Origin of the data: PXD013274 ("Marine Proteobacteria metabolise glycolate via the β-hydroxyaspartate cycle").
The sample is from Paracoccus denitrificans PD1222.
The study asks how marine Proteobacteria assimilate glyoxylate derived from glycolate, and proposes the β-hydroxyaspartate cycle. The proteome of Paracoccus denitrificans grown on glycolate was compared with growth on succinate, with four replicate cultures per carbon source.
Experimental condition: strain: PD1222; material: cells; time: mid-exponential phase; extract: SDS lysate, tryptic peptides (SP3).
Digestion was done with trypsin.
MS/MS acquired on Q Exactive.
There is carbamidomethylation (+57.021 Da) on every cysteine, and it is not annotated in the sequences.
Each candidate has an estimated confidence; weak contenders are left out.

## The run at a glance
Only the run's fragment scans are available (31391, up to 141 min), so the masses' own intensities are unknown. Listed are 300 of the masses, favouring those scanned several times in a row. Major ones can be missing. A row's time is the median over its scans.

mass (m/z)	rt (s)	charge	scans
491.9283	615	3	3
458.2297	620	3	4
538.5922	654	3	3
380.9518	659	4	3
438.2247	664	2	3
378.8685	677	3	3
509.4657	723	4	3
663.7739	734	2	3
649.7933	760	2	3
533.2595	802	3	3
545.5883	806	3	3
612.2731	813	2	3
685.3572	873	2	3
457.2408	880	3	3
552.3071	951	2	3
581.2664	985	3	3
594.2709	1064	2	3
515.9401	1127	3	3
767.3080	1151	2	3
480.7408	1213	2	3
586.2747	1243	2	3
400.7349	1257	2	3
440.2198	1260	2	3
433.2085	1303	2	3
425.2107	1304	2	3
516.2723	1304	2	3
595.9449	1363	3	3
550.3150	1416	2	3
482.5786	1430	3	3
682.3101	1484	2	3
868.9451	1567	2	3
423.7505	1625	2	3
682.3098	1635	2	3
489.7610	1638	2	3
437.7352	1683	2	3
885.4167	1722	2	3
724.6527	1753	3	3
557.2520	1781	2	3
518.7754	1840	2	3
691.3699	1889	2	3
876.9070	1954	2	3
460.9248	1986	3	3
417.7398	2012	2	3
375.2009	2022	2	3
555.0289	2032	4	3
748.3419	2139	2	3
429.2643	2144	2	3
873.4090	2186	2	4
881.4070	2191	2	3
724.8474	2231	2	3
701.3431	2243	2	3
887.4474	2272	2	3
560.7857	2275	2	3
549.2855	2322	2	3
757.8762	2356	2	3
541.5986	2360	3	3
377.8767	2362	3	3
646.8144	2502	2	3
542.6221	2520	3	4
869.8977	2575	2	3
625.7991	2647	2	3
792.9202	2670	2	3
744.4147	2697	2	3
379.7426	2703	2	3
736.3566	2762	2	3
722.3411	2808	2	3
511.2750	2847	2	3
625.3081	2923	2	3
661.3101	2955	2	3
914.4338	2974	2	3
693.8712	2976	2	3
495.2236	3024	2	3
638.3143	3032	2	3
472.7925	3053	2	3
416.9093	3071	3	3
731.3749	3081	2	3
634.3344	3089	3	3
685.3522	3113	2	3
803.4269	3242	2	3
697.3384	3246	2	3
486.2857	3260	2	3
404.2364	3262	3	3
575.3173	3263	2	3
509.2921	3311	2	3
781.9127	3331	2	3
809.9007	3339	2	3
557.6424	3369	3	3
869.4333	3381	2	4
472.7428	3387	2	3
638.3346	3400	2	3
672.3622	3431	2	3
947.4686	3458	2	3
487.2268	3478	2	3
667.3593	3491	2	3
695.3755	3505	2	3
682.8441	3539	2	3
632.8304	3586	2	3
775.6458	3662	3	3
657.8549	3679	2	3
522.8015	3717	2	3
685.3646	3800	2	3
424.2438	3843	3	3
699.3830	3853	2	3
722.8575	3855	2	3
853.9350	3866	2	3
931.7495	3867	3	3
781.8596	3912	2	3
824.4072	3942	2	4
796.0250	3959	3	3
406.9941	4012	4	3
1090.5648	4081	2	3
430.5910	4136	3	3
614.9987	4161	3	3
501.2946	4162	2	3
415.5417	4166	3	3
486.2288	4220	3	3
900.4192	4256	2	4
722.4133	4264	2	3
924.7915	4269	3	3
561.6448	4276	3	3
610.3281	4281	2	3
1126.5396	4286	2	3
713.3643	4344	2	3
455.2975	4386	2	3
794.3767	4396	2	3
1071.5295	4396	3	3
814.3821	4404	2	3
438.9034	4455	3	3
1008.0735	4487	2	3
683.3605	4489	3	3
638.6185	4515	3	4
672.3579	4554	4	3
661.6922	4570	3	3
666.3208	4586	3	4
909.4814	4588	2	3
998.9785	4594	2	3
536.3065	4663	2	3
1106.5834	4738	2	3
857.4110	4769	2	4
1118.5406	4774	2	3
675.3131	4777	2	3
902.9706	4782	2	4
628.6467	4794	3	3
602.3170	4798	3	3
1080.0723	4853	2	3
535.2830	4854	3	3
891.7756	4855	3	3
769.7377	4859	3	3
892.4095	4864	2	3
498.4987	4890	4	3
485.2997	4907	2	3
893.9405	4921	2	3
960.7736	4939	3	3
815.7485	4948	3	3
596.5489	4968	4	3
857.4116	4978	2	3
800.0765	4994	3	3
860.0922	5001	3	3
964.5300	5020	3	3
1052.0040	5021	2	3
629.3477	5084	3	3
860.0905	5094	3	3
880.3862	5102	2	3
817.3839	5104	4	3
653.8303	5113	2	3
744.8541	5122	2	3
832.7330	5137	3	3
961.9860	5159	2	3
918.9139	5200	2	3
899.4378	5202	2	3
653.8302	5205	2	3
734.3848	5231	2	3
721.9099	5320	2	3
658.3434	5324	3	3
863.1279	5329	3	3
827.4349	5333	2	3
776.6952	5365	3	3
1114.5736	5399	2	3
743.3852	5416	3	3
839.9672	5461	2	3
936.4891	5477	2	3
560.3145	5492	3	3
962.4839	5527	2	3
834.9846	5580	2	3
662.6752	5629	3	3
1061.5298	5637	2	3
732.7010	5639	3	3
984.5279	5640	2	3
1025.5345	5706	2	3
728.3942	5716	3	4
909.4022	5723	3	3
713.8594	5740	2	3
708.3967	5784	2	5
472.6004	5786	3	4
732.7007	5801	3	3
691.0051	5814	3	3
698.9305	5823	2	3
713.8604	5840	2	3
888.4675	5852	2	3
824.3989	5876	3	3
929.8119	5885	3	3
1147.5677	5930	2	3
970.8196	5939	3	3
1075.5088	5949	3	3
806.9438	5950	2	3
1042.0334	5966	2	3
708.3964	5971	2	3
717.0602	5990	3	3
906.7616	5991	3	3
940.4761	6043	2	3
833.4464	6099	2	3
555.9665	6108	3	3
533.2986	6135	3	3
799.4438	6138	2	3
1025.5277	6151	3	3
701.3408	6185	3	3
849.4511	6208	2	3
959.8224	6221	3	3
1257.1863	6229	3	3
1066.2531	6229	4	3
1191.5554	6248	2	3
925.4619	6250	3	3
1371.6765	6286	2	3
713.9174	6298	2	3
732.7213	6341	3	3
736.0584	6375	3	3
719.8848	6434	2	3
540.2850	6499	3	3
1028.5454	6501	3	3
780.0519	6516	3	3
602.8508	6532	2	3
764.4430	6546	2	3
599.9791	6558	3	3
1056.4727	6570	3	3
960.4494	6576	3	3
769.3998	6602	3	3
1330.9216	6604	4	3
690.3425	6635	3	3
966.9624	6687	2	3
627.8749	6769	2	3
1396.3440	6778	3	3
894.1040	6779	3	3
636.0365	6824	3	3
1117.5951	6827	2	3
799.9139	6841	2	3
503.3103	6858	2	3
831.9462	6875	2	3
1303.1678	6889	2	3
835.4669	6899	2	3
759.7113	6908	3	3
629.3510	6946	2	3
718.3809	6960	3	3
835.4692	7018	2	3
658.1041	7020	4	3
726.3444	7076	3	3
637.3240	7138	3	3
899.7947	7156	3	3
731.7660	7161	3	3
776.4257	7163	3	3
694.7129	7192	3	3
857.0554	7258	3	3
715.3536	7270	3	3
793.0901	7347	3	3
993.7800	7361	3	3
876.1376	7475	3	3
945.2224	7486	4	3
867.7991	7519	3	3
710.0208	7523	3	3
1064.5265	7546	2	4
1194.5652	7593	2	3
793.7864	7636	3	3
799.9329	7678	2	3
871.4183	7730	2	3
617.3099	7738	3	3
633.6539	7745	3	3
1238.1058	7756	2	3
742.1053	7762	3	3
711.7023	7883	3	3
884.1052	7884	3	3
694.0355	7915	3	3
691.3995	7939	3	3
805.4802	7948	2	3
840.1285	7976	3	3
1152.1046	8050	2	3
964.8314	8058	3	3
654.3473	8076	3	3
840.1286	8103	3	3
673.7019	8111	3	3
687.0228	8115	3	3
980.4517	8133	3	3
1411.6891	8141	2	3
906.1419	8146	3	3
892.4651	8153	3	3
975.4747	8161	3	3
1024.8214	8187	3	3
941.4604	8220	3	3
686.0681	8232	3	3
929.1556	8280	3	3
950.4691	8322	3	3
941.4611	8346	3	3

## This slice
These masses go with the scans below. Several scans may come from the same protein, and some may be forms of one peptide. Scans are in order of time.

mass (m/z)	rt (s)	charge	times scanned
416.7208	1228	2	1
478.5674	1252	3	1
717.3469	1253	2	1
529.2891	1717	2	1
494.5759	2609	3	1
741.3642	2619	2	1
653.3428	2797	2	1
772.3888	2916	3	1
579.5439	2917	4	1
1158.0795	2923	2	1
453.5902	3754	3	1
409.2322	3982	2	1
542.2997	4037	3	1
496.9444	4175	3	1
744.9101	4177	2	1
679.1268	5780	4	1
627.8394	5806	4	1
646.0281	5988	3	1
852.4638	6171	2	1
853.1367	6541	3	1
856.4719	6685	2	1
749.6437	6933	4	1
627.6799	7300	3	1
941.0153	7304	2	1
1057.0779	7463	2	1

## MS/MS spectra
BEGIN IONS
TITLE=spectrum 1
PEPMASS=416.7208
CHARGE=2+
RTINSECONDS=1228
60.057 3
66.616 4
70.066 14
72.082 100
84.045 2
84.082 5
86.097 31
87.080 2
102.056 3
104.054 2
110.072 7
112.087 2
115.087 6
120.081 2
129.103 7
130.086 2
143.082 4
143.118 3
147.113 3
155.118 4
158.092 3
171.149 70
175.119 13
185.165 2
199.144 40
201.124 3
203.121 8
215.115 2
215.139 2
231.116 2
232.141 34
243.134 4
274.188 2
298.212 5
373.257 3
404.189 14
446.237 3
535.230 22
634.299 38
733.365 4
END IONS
Assigned peaks: 175.12 y1 | 232.14 y2 | 404.19 y4 | 535.23 y5 | 634.30 y6 | 733.37 y7 | 199.14 b2 | 298.21 b3 | 158.09 y1-17 | 215.12 y2-17 | 171.15 a2 | 203.12 int VM-28 | 231.12 int VM | 72.08 imm V | 104.05 imm M | 112.09 imm R-17
Plausible peptides:
* VVVMGDGR (prob. 99%)

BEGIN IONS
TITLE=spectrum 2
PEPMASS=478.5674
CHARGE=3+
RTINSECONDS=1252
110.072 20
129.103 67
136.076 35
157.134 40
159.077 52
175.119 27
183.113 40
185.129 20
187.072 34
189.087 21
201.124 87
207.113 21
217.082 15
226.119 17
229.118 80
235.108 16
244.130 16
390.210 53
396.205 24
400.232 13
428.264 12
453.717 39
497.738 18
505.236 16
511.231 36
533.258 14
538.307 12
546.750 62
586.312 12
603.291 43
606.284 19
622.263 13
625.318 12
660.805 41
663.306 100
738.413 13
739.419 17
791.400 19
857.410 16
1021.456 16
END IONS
Assigned peaks: 175.12 y1 | 390.21 y4 | 505.24 y5 | 606.28 y6 | 663.31 y7 | 791.40 y8 | 396.21 y8^2 | 453.72 y9^2 | 1021.46 y10 | 511.23 y10^2 | 546.75 y11^2 | 603.29 y12^2 | 660.81 y13^2 | 229.12 b2 | 201.12 a2 | 157.13 int LA-28 | 159.08 int GT | 185.13 int LA | 187.07 int AD | 189.09 int TD-28 | 217.08 int TD | 244.13 int DK
Plausible peptides:
* LDLADDKGTDGTGR (prob. 99%)

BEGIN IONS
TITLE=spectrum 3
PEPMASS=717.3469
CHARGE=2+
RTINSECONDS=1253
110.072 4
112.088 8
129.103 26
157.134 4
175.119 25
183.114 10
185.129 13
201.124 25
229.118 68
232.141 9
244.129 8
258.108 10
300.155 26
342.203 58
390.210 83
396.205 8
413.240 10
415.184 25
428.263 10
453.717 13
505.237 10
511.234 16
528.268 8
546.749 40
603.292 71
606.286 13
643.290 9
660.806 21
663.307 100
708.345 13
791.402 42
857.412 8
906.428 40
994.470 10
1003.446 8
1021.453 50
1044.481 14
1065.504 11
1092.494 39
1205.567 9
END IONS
Same neutral mass as scan 2, at another charge and at about the same time. Shared peaks include scan 2's y8, y8^2, y9^2, y10, y10^2, y11^2, y12^2 and y13^2.
Assigned peaks: 175.12 y1 | 232.14 y2 | 390.21 y4 | 505.24 y5 | 606.29 y6 | 663.31 y7 | 791.40 y8 | 396.21 y8^2 | 906.43 y9 | 453.72 y9^2 | 1021.45 y10 | 511.23 y10^2 | 1092.49 y11 | 546.75 y11^2 | 1205.57 y12 | 603.29 y12^2 | 660.81 y13^2 | 229.12 b2 | 342.20 b3 | 413.24 b4 | 528.27 b5 | 643.29 b6 | 1044.48 b10 | 1003.45 y10-18 | 201.12 a2 | 708.35 p-18^2 | 157.13 int LA-28 | 185.13 int LA | 244.13 int DK | 300.16 int DLA | 415.18 int DLAD | 112.09 imm R-17
Plausible peptides:
* LDLADDKGTDGTGR (prob. 99%)

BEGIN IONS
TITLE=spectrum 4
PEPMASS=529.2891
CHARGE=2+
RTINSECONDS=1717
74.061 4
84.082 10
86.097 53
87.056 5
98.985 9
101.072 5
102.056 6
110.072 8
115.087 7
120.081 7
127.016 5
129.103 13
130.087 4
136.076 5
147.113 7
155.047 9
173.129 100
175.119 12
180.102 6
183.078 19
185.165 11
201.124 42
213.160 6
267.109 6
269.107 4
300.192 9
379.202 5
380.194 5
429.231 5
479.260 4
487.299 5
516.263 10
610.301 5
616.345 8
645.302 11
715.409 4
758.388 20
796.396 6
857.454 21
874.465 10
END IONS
Assigned peaks: 147.11 y1 | 379.20 y3 | 516.26 y4 | 645.30 y5 | 758.39 y6 | 857.45 y7 | 429.23 y7^2 | 201.12 b2 | 300.19 b3 | 129.10 y1-18 | 130.09 y1-17 | 173.13 a2 | 185.17 int IV-28 | 213.16 int IV | 267.11 int EH | 269.11 int HM | 380.19 int IEH | 479.26 int VIEH | 74.06 imm T | 84.08 imm K-17 | 86.10 imm L/I | 102.06 imm E | 110.07 imm H
Plausible peptides:
* SIVIEHMTK (prob. 99%)

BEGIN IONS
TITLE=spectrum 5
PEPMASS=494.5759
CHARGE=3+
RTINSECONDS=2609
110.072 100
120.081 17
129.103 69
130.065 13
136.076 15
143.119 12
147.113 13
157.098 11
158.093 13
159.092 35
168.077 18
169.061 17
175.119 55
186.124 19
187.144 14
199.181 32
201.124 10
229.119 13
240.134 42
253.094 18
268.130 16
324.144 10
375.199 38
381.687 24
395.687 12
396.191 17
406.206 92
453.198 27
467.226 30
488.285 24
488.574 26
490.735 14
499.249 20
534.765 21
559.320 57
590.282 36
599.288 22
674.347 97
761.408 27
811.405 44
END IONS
Assigned peaks: 175.12 y1 | 375.20 y3 | 488.29 y4 | 559.32 y5 | 674.35 y6 | 811.41 y7 | 406.21 y7^2 | 499.25 y8^2 | 534.77 y9^2 | 599.29 y10^2 | 490.74 y8-17^2 | 590.28 y10-18^2 | 168.08 b2-18 | 169.06 b2-17 | 268.13 b3-17 | 396.19 b4-18 | 467.23 b5-18 | 395.69 b7-18^2 | 453.20 b8-18^2 | 158.09 a2 | 488.57 p-18^3 | 129.10 int GV-28 | 157.10 int GV | 201.12 int VE-28 | 229.12 int VE | 253.09 int HD | 324.14 int WH | 110.07 imm H | 159.09 imm W
Plausible peptides:
* QGVEAWHDAIAER (prob. 99%)

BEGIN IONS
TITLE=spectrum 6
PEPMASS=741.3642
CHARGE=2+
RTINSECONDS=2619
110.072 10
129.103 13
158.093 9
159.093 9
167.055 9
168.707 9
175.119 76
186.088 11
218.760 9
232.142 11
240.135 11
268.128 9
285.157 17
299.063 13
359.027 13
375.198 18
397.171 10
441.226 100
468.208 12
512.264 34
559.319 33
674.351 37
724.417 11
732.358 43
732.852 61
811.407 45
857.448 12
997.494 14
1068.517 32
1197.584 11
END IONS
Same neutral mass as scan 5, in a different charge state and at about the same time. The peaks in common include that scan's y1, y3, y5, y6 and y7.
Assigned peaks: 175.12 y1 | 375.20 y3 | 559.32 y5 | 674.35 y6 | 811.41 y7 | 997.49 y8 | 1068.52 y9 | 1197.58 y10 | 186.09 b2 | 285.16 b3 | 268.13 b3-17 | 397.17 b4-17 | 468.21 b5-17 | 158.09 a2 | 732.36 p-18^2 | 732.85 p-17^2 | 110.07 imm H | 159.09 imm W
Plausible peptides:
* QGVEAWHDAIAER (prob. 99%)

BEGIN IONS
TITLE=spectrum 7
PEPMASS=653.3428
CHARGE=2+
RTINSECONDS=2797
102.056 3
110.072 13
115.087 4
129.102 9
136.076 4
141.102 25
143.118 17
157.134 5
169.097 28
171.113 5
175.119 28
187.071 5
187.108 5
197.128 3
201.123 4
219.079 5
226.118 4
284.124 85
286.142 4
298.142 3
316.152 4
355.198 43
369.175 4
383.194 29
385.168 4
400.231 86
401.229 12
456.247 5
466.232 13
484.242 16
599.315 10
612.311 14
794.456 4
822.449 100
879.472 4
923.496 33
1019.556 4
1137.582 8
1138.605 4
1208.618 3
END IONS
Assigned peaks: 175.12 y1 | 400.23 y4 | 612.31 y6 | 822.45 y8 | 923.50 y9 | 1137.58 y11 | 169.10 b2 | 284.12 b3 | 383.19 b4 | 484.24 b5 | 466.23 b5-18 | 141.10 a2 | 355.20 a4 | 456.25 a5 | 187.07 int AD | 201.12 int VT | 226.12 int PAG | 286.14 int ADV | 298.14 int DVT-18 | 316.15 int DVT
Plausible peptides:
* PADVTPLPDPAGR (prob. 99%)

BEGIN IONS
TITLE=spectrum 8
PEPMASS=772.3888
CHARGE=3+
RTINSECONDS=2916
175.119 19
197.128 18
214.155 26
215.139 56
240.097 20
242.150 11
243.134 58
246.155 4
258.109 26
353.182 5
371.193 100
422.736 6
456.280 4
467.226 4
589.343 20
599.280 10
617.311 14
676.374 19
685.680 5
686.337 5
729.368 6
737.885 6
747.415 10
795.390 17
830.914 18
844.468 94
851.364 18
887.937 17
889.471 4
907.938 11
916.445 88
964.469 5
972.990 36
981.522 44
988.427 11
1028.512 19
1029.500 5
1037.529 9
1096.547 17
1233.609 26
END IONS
Assigned peaks: 175.12 y1 | 246.16 y2 | 589.34 y5 | 676.37 y6 | 747.42 y7 | 844.47 y8 | 422.74 y8^2 | 981.52 y9 | 1096.55 y10 | 1233.61 y11 | 617.31 y11^2 | 737.89 y13^2 | 795.39 y14^2 | 830.91 y15^2 | 887.94 y16^2 | 916.45 y17^2 | 972.99 y18^2 | 243.13 b2 | 371.19 b3 | 729.37 y13-17^2 | 907.94 y17-17^2 | 964.47 y18-17^2 | 1028.51 y19-17^2 | 353.18 b3-18 | 215.14 a2 | 214.16 int QI-28 | 240.10 int EQ-18 | 242.15 int QI | 258.11 int EQ
Plausible peptides:
* IEQIGNADQIHDHPASPFVAR (prob. 99%)

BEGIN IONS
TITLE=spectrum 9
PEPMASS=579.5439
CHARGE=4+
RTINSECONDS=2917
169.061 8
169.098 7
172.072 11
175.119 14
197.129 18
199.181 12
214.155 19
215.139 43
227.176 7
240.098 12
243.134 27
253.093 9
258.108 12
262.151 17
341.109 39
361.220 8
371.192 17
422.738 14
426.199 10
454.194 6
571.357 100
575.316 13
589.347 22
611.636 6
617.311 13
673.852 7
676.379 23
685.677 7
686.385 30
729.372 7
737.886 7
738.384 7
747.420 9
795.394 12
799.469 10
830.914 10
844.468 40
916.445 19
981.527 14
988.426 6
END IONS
Same neutral mass as scan 8, at another charge and at about the same time. The peaks in common include scan 8's y8, y8^2, y9, y11^2, y13^2, y14^2, y15^2 and y17^2.
Assigned peaks: 175.12 y1 | 589.35 y5 | 676.38 y6 | 747.42 y7 | 844.47 y8 | 422.74 y8^2 | 981.53 y9 | 617.31 y11^2 | 673.85 y12^2 | 737.89 y13^2 | 795.39 y14^2 | 830.91 y15^2 | 916.45 y17^2 | 243.13 b2 | 371.19 b3 | 729.37 y13-17^2 | 215.14 a2 | 169.10 int PA | 172.07 int GN | 240.10 int EQ-18 | 253.09 int HD | 258.11 int EQ | 738.38 y13^2+i
Plausible peptides:
* IEQIGNADQIHDHPASPFVAR (prob. 99%)

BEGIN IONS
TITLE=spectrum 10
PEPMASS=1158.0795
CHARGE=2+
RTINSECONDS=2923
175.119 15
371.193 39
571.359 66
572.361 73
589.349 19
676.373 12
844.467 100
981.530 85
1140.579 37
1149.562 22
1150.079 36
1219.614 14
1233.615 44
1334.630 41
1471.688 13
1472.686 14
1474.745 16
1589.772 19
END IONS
The same neutral mass as scan 8, in a different charge state and at about the same time. Shared peaks include scan 8's b3, y1, y5, y6, y8, y9 and y11.
Assigned peaks: 175.12 y1 | 589.35 y5 | 676.37 y6 | 844.47 y8 | 981.53 y9 | 1233.62 y11 | 1474.75 y13 | 1589.77 y14 | 371.19 b3 | 1219.61 b11 | 1334.63 b12 | 1471.69 b13 | 1149.56 p-17^2 | 1472.69 b13+i
Plausible peptides:
* IEQIGNADQIHDHPASPFVAR (prob. 99%)

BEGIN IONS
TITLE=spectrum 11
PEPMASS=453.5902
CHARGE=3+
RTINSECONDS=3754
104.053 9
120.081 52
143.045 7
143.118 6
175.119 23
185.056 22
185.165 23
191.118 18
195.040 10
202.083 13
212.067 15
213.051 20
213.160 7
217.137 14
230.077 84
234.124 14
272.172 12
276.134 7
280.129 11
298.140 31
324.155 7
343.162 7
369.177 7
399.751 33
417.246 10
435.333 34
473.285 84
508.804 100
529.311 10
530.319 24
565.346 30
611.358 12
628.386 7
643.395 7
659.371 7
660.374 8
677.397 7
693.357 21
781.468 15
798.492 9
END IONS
Assigned peaks: 175.12 y1 | 272.17 y2 | 628.39 y5 | 798.49 y7 | 399.75 y7^2 | 473.29 y8^2 | 508.80 y9^2 | 565.35 y10^2 | 230.08 b2 | 343.16 b3 | 611.36 y5-17 | 781.47 y7-17 | 212.07 b2-18 | 213.05 b2-17 | 202.08 a2 | 276.13 int AFG | 120.08 imm F
Plausible peptides:
* DNIAFGLTVRPR (prob. 99%)

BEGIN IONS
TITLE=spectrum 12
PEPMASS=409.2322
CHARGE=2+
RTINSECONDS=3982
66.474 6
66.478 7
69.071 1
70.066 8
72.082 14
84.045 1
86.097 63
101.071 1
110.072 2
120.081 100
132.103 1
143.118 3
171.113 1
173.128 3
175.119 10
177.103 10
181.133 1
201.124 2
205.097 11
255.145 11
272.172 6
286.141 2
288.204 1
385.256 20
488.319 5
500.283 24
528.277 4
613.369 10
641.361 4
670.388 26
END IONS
Assigned peaks: 175.12 y1 | 272.17 y2 | 385.26 y3 | 500.28 y4 | 613.37 y5 | 670.39 y6 | 205.10 b2 | 255.15 y2-17 | 528.28 b5-18 | 177.10 a2 | 143.12 int GI-28 | 171.11 int GI | 286.14 int GID | 70.07 imm P | 86.10 imm L/I | 120.08 imm F
Plausible peptides:
* FGIDLPR (prob. 99%)

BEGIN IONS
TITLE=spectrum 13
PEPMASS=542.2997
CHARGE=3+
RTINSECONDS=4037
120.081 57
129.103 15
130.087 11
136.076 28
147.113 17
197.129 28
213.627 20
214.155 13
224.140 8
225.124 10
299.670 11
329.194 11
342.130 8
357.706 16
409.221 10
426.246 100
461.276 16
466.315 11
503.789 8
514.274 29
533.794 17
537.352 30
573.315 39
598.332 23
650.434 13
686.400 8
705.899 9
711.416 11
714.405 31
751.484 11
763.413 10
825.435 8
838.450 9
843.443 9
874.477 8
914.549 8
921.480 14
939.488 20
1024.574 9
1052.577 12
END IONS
Assigned peaks: 329.19 y3 | 426.25 y4 | 213.63 y4^2 | 573.32 y5 | 686.40 y6 | 705.90 y13^2 | 763.41 y14^2 | 838.45 b8 | 939.49 b9 | 1052.58 b10 | 409.22 y4-17 | 921.48 b9-18 | 1024.57 a10 | 120.08 imm F
Plausible peptides:
* VDLRPEAGTIFPGPR (prob. 99%)
Another precursor seems to contribute: RVPIALTYIHGIGSK, charge 3, m/z 542.32; its peaks: 147.11 y1 | 461.28 y5 | 466.32 b4 | 537.35 b5 | 598.33 y6 | 650.43 b6 | 711.42 y7 | 751.48 b7 | 874.48 y8 | 914.55 b8

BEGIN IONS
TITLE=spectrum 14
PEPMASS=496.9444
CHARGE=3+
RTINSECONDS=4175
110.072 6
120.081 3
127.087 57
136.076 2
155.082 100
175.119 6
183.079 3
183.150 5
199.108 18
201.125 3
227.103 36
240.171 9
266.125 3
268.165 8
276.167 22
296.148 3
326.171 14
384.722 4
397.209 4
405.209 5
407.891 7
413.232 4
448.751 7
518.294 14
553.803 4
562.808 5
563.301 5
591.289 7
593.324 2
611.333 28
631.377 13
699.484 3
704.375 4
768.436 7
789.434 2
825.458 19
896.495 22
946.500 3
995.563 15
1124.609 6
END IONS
Assigned peaks: 175.12 y1 | 276.17 y2 | 405.21 y3 | 518.29 y4 | 631.38 y5 | 768.44 y6 | 384.72 y6^2 | 825.46 y7 | 413.23 y7^2 | 896.50 y8 | 448.75 y8^2 | 995.56 y9 | 1124.61 y10 | 562.81 y10^2 | 611.33 y11^2 | 407.89 y11^3 | 155.08 b2 | 268.17 b3 | 593.32 b6 | 553.80 y10-18^2 | 127.09 a2 | 240.17 a3 | 199.11 int PE-28 | 227.10 int PE | 266.13 int AGH | 326.17 int PEV | 397.21 int PEVA | 591.29 int PEVAGH | 110.07 imm H
Plausible peptides:
* GPLPEVAGHILETR (prob. 99%)

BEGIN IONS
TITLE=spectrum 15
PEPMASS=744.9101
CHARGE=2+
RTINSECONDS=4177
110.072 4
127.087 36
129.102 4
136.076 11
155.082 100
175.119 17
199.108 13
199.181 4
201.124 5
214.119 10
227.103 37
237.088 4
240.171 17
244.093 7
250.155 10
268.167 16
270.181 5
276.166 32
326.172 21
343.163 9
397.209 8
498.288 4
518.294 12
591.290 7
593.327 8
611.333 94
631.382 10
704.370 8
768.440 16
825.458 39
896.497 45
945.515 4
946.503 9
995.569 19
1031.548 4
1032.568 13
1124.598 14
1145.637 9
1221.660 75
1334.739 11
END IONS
The same neutral mass as scan 14, in a different charge state and at about the same time. Recurring here: that scan's y4, y5, y6, y7, y8, y9, y10 and y11^2.
Assigned peaks: 175.12 y1 | 276.17 y2 | 518.29 y4 | 631.38 y5 | 768.44 y6 | 825.46 y7 | 896.50 y8 | 995.57 y9 | 498.29 y9^2 | 1124.60 y10 | 1221.66 y11 | 611.33 y11^2 | 1334.74 y12 | 155.08 b2 | 268.17 b3 | 593.33 b6 | 250.16 b3-18 | 127.09 a2 | 240.17 a3 | 199.11 int PE-28 | 227.10 int PE | 326.17 int PEV | 397.21 int PEVA | 591.29 int PEVAGH | 110.07 imm H
Plausible peptides:
* GPLPEVAGHILETR (prob. 99%)

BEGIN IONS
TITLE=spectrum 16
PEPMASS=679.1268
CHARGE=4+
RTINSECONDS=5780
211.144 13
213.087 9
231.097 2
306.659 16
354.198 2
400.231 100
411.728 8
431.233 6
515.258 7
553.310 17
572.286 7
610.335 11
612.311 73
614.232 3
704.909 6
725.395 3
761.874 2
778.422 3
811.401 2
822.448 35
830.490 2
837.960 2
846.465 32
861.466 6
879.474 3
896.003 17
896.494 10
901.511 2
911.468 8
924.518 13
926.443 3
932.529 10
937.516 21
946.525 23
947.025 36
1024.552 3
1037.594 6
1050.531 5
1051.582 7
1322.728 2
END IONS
Compared with scan 7, this peptide measures about 1407.81 Da heavier. Shared peaks include scan 7's y4, y6 and y8.
Assigned peaks: 400.23 y4 | 515.26 y5 | 612.31 y6 | 306.66 y6^2 | 725.40 y7 | 822.45 y8 | 411.73 y8^2 | 861.47 y16^2 | 553.31 b5 | 610.34 b6 | 354.20 b7^2 | 778.42 b8 | 879.47 b9 | 704.91 b13^2 | 846.47 b16^2 | 896.00 b17^2 | 946.53 b18^2 | 431.23 b9-18^2 | 837.96 b16-17^2 | 937.52 b18-18^2 | 211.14 int LP | 213.09 int PD | 947.03 b18^2+i
Plausible peptides:
* RALPDGPATLFLRPADVTPLPDPAGR (prob. 99%)

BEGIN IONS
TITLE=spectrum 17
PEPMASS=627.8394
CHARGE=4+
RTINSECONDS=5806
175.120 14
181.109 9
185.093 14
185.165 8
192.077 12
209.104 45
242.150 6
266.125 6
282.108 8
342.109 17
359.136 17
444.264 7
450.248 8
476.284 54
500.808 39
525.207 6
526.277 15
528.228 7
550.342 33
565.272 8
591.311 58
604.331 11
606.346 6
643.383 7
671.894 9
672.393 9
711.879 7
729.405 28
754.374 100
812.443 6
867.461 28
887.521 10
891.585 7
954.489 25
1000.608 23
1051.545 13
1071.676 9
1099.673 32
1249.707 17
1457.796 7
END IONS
Assigned peaks: 175.12 y1 | 476.28 y4 | 591.31 y5 | 754.37 y6 | 867.46 y7 | 954.49 y8 | 1051.55 y9 | 526.28 y9^2 | 209.10 b2 | 266.13 b3 | 450.25 b5 | 606.35 b6 | 887.52 b9 | 444.26 b9^2 | 1000.61 b10 | 500.81 b10^2 | 1099.67 b11 | 550.34 b11^2 | 643.38 b12^2 | 671.89 b13^2 | 1457.80 b14 | 729.41 b14^2 | 812.44 b16-18^2 | 181.11 a2 | 1071.68 a11 | 185.09 int PS | 242.15 int GAI | 359.14 int WGD | 672.39 b13^2+i
Plausible peptides:
* AHGAIRPALLVWGDPSLYDSTLR (prob. 99%)

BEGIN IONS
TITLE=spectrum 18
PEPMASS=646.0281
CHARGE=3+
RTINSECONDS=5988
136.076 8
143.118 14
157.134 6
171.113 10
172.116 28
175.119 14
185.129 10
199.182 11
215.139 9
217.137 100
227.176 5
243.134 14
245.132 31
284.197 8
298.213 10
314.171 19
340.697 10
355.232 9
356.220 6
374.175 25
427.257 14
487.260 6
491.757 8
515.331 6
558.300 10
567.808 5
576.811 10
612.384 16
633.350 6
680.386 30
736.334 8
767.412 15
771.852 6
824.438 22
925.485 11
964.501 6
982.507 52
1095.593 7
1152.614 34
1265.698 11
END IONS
Assigned peaks: 175.12 y1 | 680.39 y6 | 340.70 y6^2 | 767.41 y7 | 824.44 y8 | 925.49 y9 | 982.51 y10 | 491.76 y10^2 | 1095.59 y11 | 1152.61 y12 | 576.81 y12^2 | 1265.70 y13 | 633.35 y13^2 | 245.13 b2 | 374.18 b3 | 487.26 b4 | 558.30 b5 | 964.50 y10-18 | 567.81 y12-18^2 | 217.14 a2 | 143.12 int IG-28 | 157.13 int LA-28 | 171.11 int IG | 185.13 int LA | 199.18 int LI-28 | 215.14 int LT | 227.18 int LI | 243.13 int IE | 284.20 int LIG | 298.21 int LAL | 314.17 int ELA | 355.23 int ALIG | 356.22 int IEL | 427.26 int IELA
Plausible peptides:
* MIELALIGIGTGSPGHLTR (prob. 99%)

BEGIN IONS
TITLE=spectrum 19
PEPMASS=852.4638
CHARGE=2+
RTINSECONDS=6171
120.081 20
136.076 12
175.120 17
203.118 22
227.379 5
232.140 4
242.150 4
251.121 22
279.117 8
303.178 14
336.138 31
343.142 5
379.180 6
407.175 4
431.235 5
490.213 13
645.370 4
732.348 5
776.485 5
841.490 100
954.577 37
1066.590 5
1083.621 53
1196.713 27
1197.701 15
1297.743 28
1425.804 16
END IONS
Assigned peaks: 175.12 y1 | 232.14 y2 | 303.18 y3 | 431.24 y4 | 645.37 y6 | 841.49 y8 | 954.58 y9 | 1083.62 y10 | 1196.71 y11 | 1297.74 y12 | 1425.80 y14 | 279.12 b2 | 336.14 b3 | 407.18 b4 | 1066.59 y10-17 | 490.21 b5-18 | 732.35 b7-18 | 251.12 a2 | 379.18 a4 | 242.15 int LQ | 120.08 imm F
Plausible peptides:
* FMGATIELPVTLQAGR (prob. 99%)

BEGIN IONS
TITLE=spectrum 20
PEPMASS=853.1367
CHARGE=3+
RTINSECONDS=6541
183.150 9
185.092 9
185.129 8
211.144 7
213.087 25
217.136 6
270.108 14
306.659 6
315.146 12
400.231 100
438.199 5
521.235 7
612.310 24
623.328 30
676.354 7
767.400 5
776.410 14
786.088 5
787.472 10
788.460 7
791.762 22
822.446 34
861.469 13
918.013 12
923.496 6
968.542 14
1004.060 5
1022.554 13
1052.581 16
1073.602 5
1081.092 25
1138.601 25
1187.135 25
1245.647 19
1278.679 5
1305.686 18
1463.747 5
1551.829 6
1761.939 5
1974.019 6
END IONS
Relative to scan 16, this peptide measures about 156.09 Da lighter. Shared peaks include that scan's y4, y6, y6^2, y8 and y16^2.
Assigned peaks: 400.23 y4 | 612.31 y6 | 306.66 y6^2 | 822.45 y8 | 923.50 y9 | 1022.55 y10 | 1305.69 y13 | 861.47 y16^2 | 918.01 y17^2 | 968.54 y18^2 | 1004.06 y19^2 | 1052.58 y20^2 | 1081.09 y21^2 | 1138.60 y22^2 | 1187.14 y23^2 | 791.76 y23^3 | 185.13 b2 | 183.15 int LP-28 | 185.09 int PD-28 | 211.14 int LP | 213.09 int PD | 270.11 int PDG | 438.20 int PDGPA
Plausible peptides:
* ALPDGPATLFLRPADVTPLPDPAGR (prob. 90%)

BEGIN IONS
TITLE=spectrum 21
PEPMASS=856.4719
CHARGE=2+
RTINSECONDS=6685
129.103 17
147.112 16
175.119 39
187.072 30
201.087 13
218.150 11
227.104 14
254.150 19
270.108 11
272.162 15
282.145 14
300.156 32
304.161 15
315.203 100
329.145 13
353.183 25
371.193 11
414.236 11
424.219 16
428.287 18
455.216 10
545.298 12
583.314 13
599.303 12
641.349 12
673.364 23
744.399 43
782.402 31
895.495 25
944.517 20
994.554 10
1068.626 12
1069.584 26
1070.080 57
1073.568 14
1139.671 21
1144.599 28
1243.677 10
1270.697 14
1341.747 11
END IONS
Assigned peaks: 147.11 y1 | 218.15 y2 | 315.20 y3 | 428.29 y4 | 1068.63 y10 | 1139.67 y11 | 1270.70 y12 | 1341.75 y13 | 187.07 b2 | 300.16 b3 | 371.19 b4 | 129.10 y1-18 | 282.15 b3-18 | 353.18 b4-18 | 424.22 b5-18 | 272.16 a3
Plausible peptides:
* EGIAAMADADLILIPAK (prob. 99%)

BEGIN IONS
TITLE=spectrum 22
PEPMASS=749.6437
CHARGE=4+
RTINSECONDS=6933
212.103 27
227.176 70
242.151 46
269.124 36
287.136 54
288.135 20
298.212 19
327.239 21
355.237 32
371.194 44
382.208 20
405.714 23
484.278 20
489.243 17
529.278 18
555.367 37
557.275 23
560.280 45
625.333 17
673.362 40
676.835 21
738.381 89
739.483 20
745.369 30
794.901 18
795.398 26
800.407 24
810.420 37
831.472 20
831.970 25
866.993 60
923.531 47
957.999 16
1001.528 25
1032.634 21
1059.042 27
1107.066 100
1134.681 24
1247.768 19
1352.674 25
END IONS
Assigned peaks: 489.24 y4 | 560.28 y5 | 673.36 y6 | 810.42 y7 | 405.71 y7^2 | 1352.67 y12 | 676.84 y12^2 | 745.37 y13^2 | 794.90 y14^2 | 958.00 y18^2 | 1001.53 y19^2 | 1107.07 y21^2 | 738.38 y21^3 | 800.41 y22^3 | 227.18 b2 | 298.21 b3 | 355.24 b4 | 327.24 a4 | 212.10 int PN | 242.15 int IAG | 371.19 int AGLE | 795.40 y14^2+i
Plausible peptides:
* IIAGLEWPNSGGLVVHGADWLHLAAQDR (prob. 99%)

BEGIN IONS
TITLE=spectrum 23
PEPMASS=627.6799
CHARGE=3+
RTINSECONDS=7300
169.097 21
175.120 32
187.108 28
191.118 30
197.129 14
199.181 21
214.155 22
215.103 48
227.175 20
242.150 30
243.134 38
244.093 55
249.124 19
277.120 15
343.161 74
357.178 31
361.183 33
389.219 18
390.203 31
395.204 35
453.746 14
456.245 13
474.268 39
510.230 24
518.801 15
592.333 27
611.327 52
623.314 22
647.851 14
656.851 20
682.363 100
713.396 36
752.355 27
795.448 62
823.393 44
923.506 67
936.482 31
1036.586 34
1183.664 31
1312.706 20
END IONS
Assigned peaks: 175.12 y1 | 361.18 y3 | 474.27 y4 | 611.33 y5 | 682.36 y6 | 795.45 y7 | 923.51 y8 | 1036.59 y9 | 518.80 y9^2 | 1183.66 y10 | 592.33 y10^2 | 1312.71 y11 | 656.85 y11^2 | 713.40 y12^2 | 215.10 b2 | 343.16 b3 | 456.25 b4 | 389.22 y7-18^2 | 453.75 y8-17^2 | 647.85 y11-18^2 | 187.11 a2 | 199.18 int LL-28 | 214.16 int QL-28 | 227.18 int LL | 242.15 int QL | 243.13 int LE | 244.09 int DQ | 249.12 int EF-28 | 277.12 int EF | 357.18 int DQL | 390.20 int LEF
Plausible peptides:
* VDQLLEFLQIAHLGER (prob. 99%)
Another precursor seems to contribute: AFTADPDLILAELDYGR, charge 3, m/z 627.32; its peaks: 395.20 y3 | 510.23 y4 | 623.31 y5 | 752.36 y6 | 823.39 y7 | 936.48 y8

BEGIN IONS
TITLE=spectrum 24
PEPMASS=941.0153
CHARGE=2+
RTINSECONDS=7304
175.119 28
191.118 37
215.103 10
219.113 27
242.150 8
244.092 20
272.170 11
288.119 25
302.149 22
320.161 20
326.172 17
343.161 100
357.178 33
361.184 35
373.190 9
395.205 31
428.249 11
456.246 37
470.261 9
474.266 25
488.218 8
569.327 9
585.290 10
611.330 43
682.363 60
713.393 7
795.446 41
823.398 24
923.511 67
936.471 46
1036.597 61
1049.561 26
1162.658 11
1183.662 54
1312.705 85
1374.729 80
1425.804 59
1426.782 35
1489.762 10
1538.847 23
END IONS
Same neutral mass as scan 23, in a different charge state and at about the same time. Recurring here: scan 23's y5, y6, y7, y8, y9, y10, y11 and y12^2.
Assigned peaks: 175.12 y1 | 361.18 y3 | 474.27 y4 | 611.33 y5 | 682.36 y6 | 795.45 y7 | 923.51 y8 | 1036.60 y9 | 1183.66 y10 | 1312.71 y11 | 1425.80 y12 | 713.39 y12^2 | 1538.85 y13 | 215.10 b2 | 343.16 b3 | 456.25 b4 | 569.33 b5 | 428.25 a4 | 242.15 int QL | 244.09 int DQ | 357.18 int DQL | 470.26 int DQLL
Plausible peptides:
* VDQLLEFLQIAHLGER (prob. 99%)
Another precursor seems to contribute: AFTADPDLILAELDYGR, charge 2, m/z 940.47; its peaks: 219.11 b2 | 320.16 b3 | 395.21 y3 | 823.40 y7 | 1049.56 y9 | 1374.73 y12 | 1489.76 y13

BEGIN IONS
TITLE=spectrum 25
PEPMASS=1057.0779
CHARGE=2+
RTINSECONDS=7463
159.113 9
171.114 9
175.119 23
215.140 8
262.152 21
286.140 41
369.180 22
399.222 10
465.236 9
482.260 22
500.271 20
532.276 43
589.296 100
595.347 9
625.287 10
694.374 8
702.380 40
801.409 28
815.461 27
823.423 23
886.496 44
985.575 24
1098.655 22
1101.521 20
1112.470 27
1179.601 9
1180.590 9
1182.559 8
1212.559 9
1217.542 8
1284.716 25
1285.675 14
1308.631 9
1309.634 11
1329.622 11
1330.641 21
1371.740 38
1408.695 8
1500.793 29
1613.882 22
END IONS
Assigned peaks: 532.28 y6 | 589.30 y7 | 702.38 y8 | 815.46 y9 | 886.50 y10 | 985.58 y11 | 1098.66 y12 | 1284.72 y14 | 1371.74 y15 | 1500.79 y16 | 1613.88 y17 | 171.11 b2 | 286.14 b3 | 399.22 b4 | 500.27 b5 | 482.26 b5-18 | 595.35 b6-18 | 215.14 int LT
Plausible peptides:
* GIDLTIESGELVALLGPSGSGK (prob. 99%)

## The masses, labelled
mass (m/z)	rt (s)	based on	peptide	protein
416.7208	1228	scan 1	VVVMGDGR	Sulfate ABC transporter, ATPase subunit (A1B300)
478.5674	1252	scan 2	LDLADDKGTDGTGR	Sulfate ABC transporter, ATPase subunit (A1B300)
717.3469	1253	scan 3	LDLADDKGTDGTGR	Sulfate ABC transporter, ATPase subunit (A1B300)
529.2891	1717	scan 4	SIVIEHMTK	Sulfate ABC transporter, ATPase subunit (A1B300)
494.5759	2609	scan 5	QGVEAWHDAIAER	Precorrin-6A synthase [deacetylating] (A1B535)
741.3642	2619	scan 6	QGVEAWHDAIAER	Precorrin-6A synthase [deacetylating] (A1B535)
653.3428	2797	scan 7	PADVTPLPDPAGR	Sulfate ABC transporter, ATPase subunit (A1B300)
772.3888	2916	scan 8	IEQIGNADQIHDHPASPFVAR	Sulfate ABC transporter, ATPase subunit (A1B300)
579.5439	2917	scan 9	IEQIGNADQIHDHPASPFVAR	Sulfate ABC transporter, ATPase subunit (A1B300)
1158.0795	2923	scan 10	IEQIGNADQIHDHPASPFVAR	Sulfate ABC transporter, ATPase subunit (A1B300)
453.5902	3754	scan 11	DNIAFGLTVRPR	Sulfate ABC transporter, ATPase subunit (A1B300)
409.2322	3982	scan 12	FGIDLPR	Sulfate ABC transporter, ATPase subunit (A1B300)
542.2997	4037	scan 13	VDLRPEAGTIFPGPR	Sulfate ABC transporter, ATPase subunit (A1B300)
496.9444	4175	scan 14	GPLPEVAGHILETR	Precorrin-6A synthase [deacetylating] (A1B535)
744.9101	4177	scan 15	GPLPEVAGHILETR	Precorrin-6A synthase [deacetylating] (A1B535)
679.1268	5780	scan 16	RALPDGPATLFLRPADVTPLPDPAGR	Sulfate ABC transporter, ATPase subunit (A1B300)
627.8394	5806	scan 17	AHGAIRPALLVWGDPSLYDSTLR	Precorrin-6A synthase [deacetylating] (A1B535)
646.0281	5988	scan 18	MIELALIGIGTGSPGHLTR	Precorrin-6A synthase [deacetylating] (A1B535)
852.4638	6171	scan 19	FMGATIELPVTLQAGR	Sulfate ABC transporter, ATPase subunit (A1B300)
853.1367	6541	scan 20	ALPDGPATLFLRPADVTPLPDPAGR	Sulfate ABC transporter, ATPase subunit (A1B300)
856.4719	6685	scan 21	EGIAAMADADLILIPAK	Precorrin-6A synthase [deacetylating] (A1B535)
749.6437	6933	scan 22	IIAGLEWPNSGGLVVHGADWLHLAAQDR	Sulfate ABC transporter, ATPase subunit (A1B300)
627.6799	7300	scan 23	VDQLLEFLQIAHLGER	Sulfate ABC transporter, ATPase subunit (A1B300)
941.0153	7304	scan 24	VDQLLEFLQIAHLGER	Sulfate ABC transporter, ATPase subunit (A1B300)
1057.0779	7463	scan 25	GIDLTIESGELVALLGPSGSGK	Sulfate ABC transporter, ATPase subunit (A1B300)

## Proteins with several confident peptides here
- Scans 1, 2, 3, 4, 7, 8, 9, 10, 11, 12, 13, 16, 19, 20, 22, 23, 24 and 25: 14 peptides of Sulfate ABC transporter, ATPase subunit (Pden_1797, A1B300). These scans cover residues 2-10, 20-41, 47-74, 93-104, 117-132, 207-251, 265-290, 305-325 and 339-353 of its 371 residues.
- Scans 5, 6, 14, 15, 17, 18 and 21: 5 peptides of Precorrin-6A synthase [deacetylating] (Pden_2542, A1B535). These scans cover residues 1-36, 77-89, 96-118 and 214-227 of its 249 residues.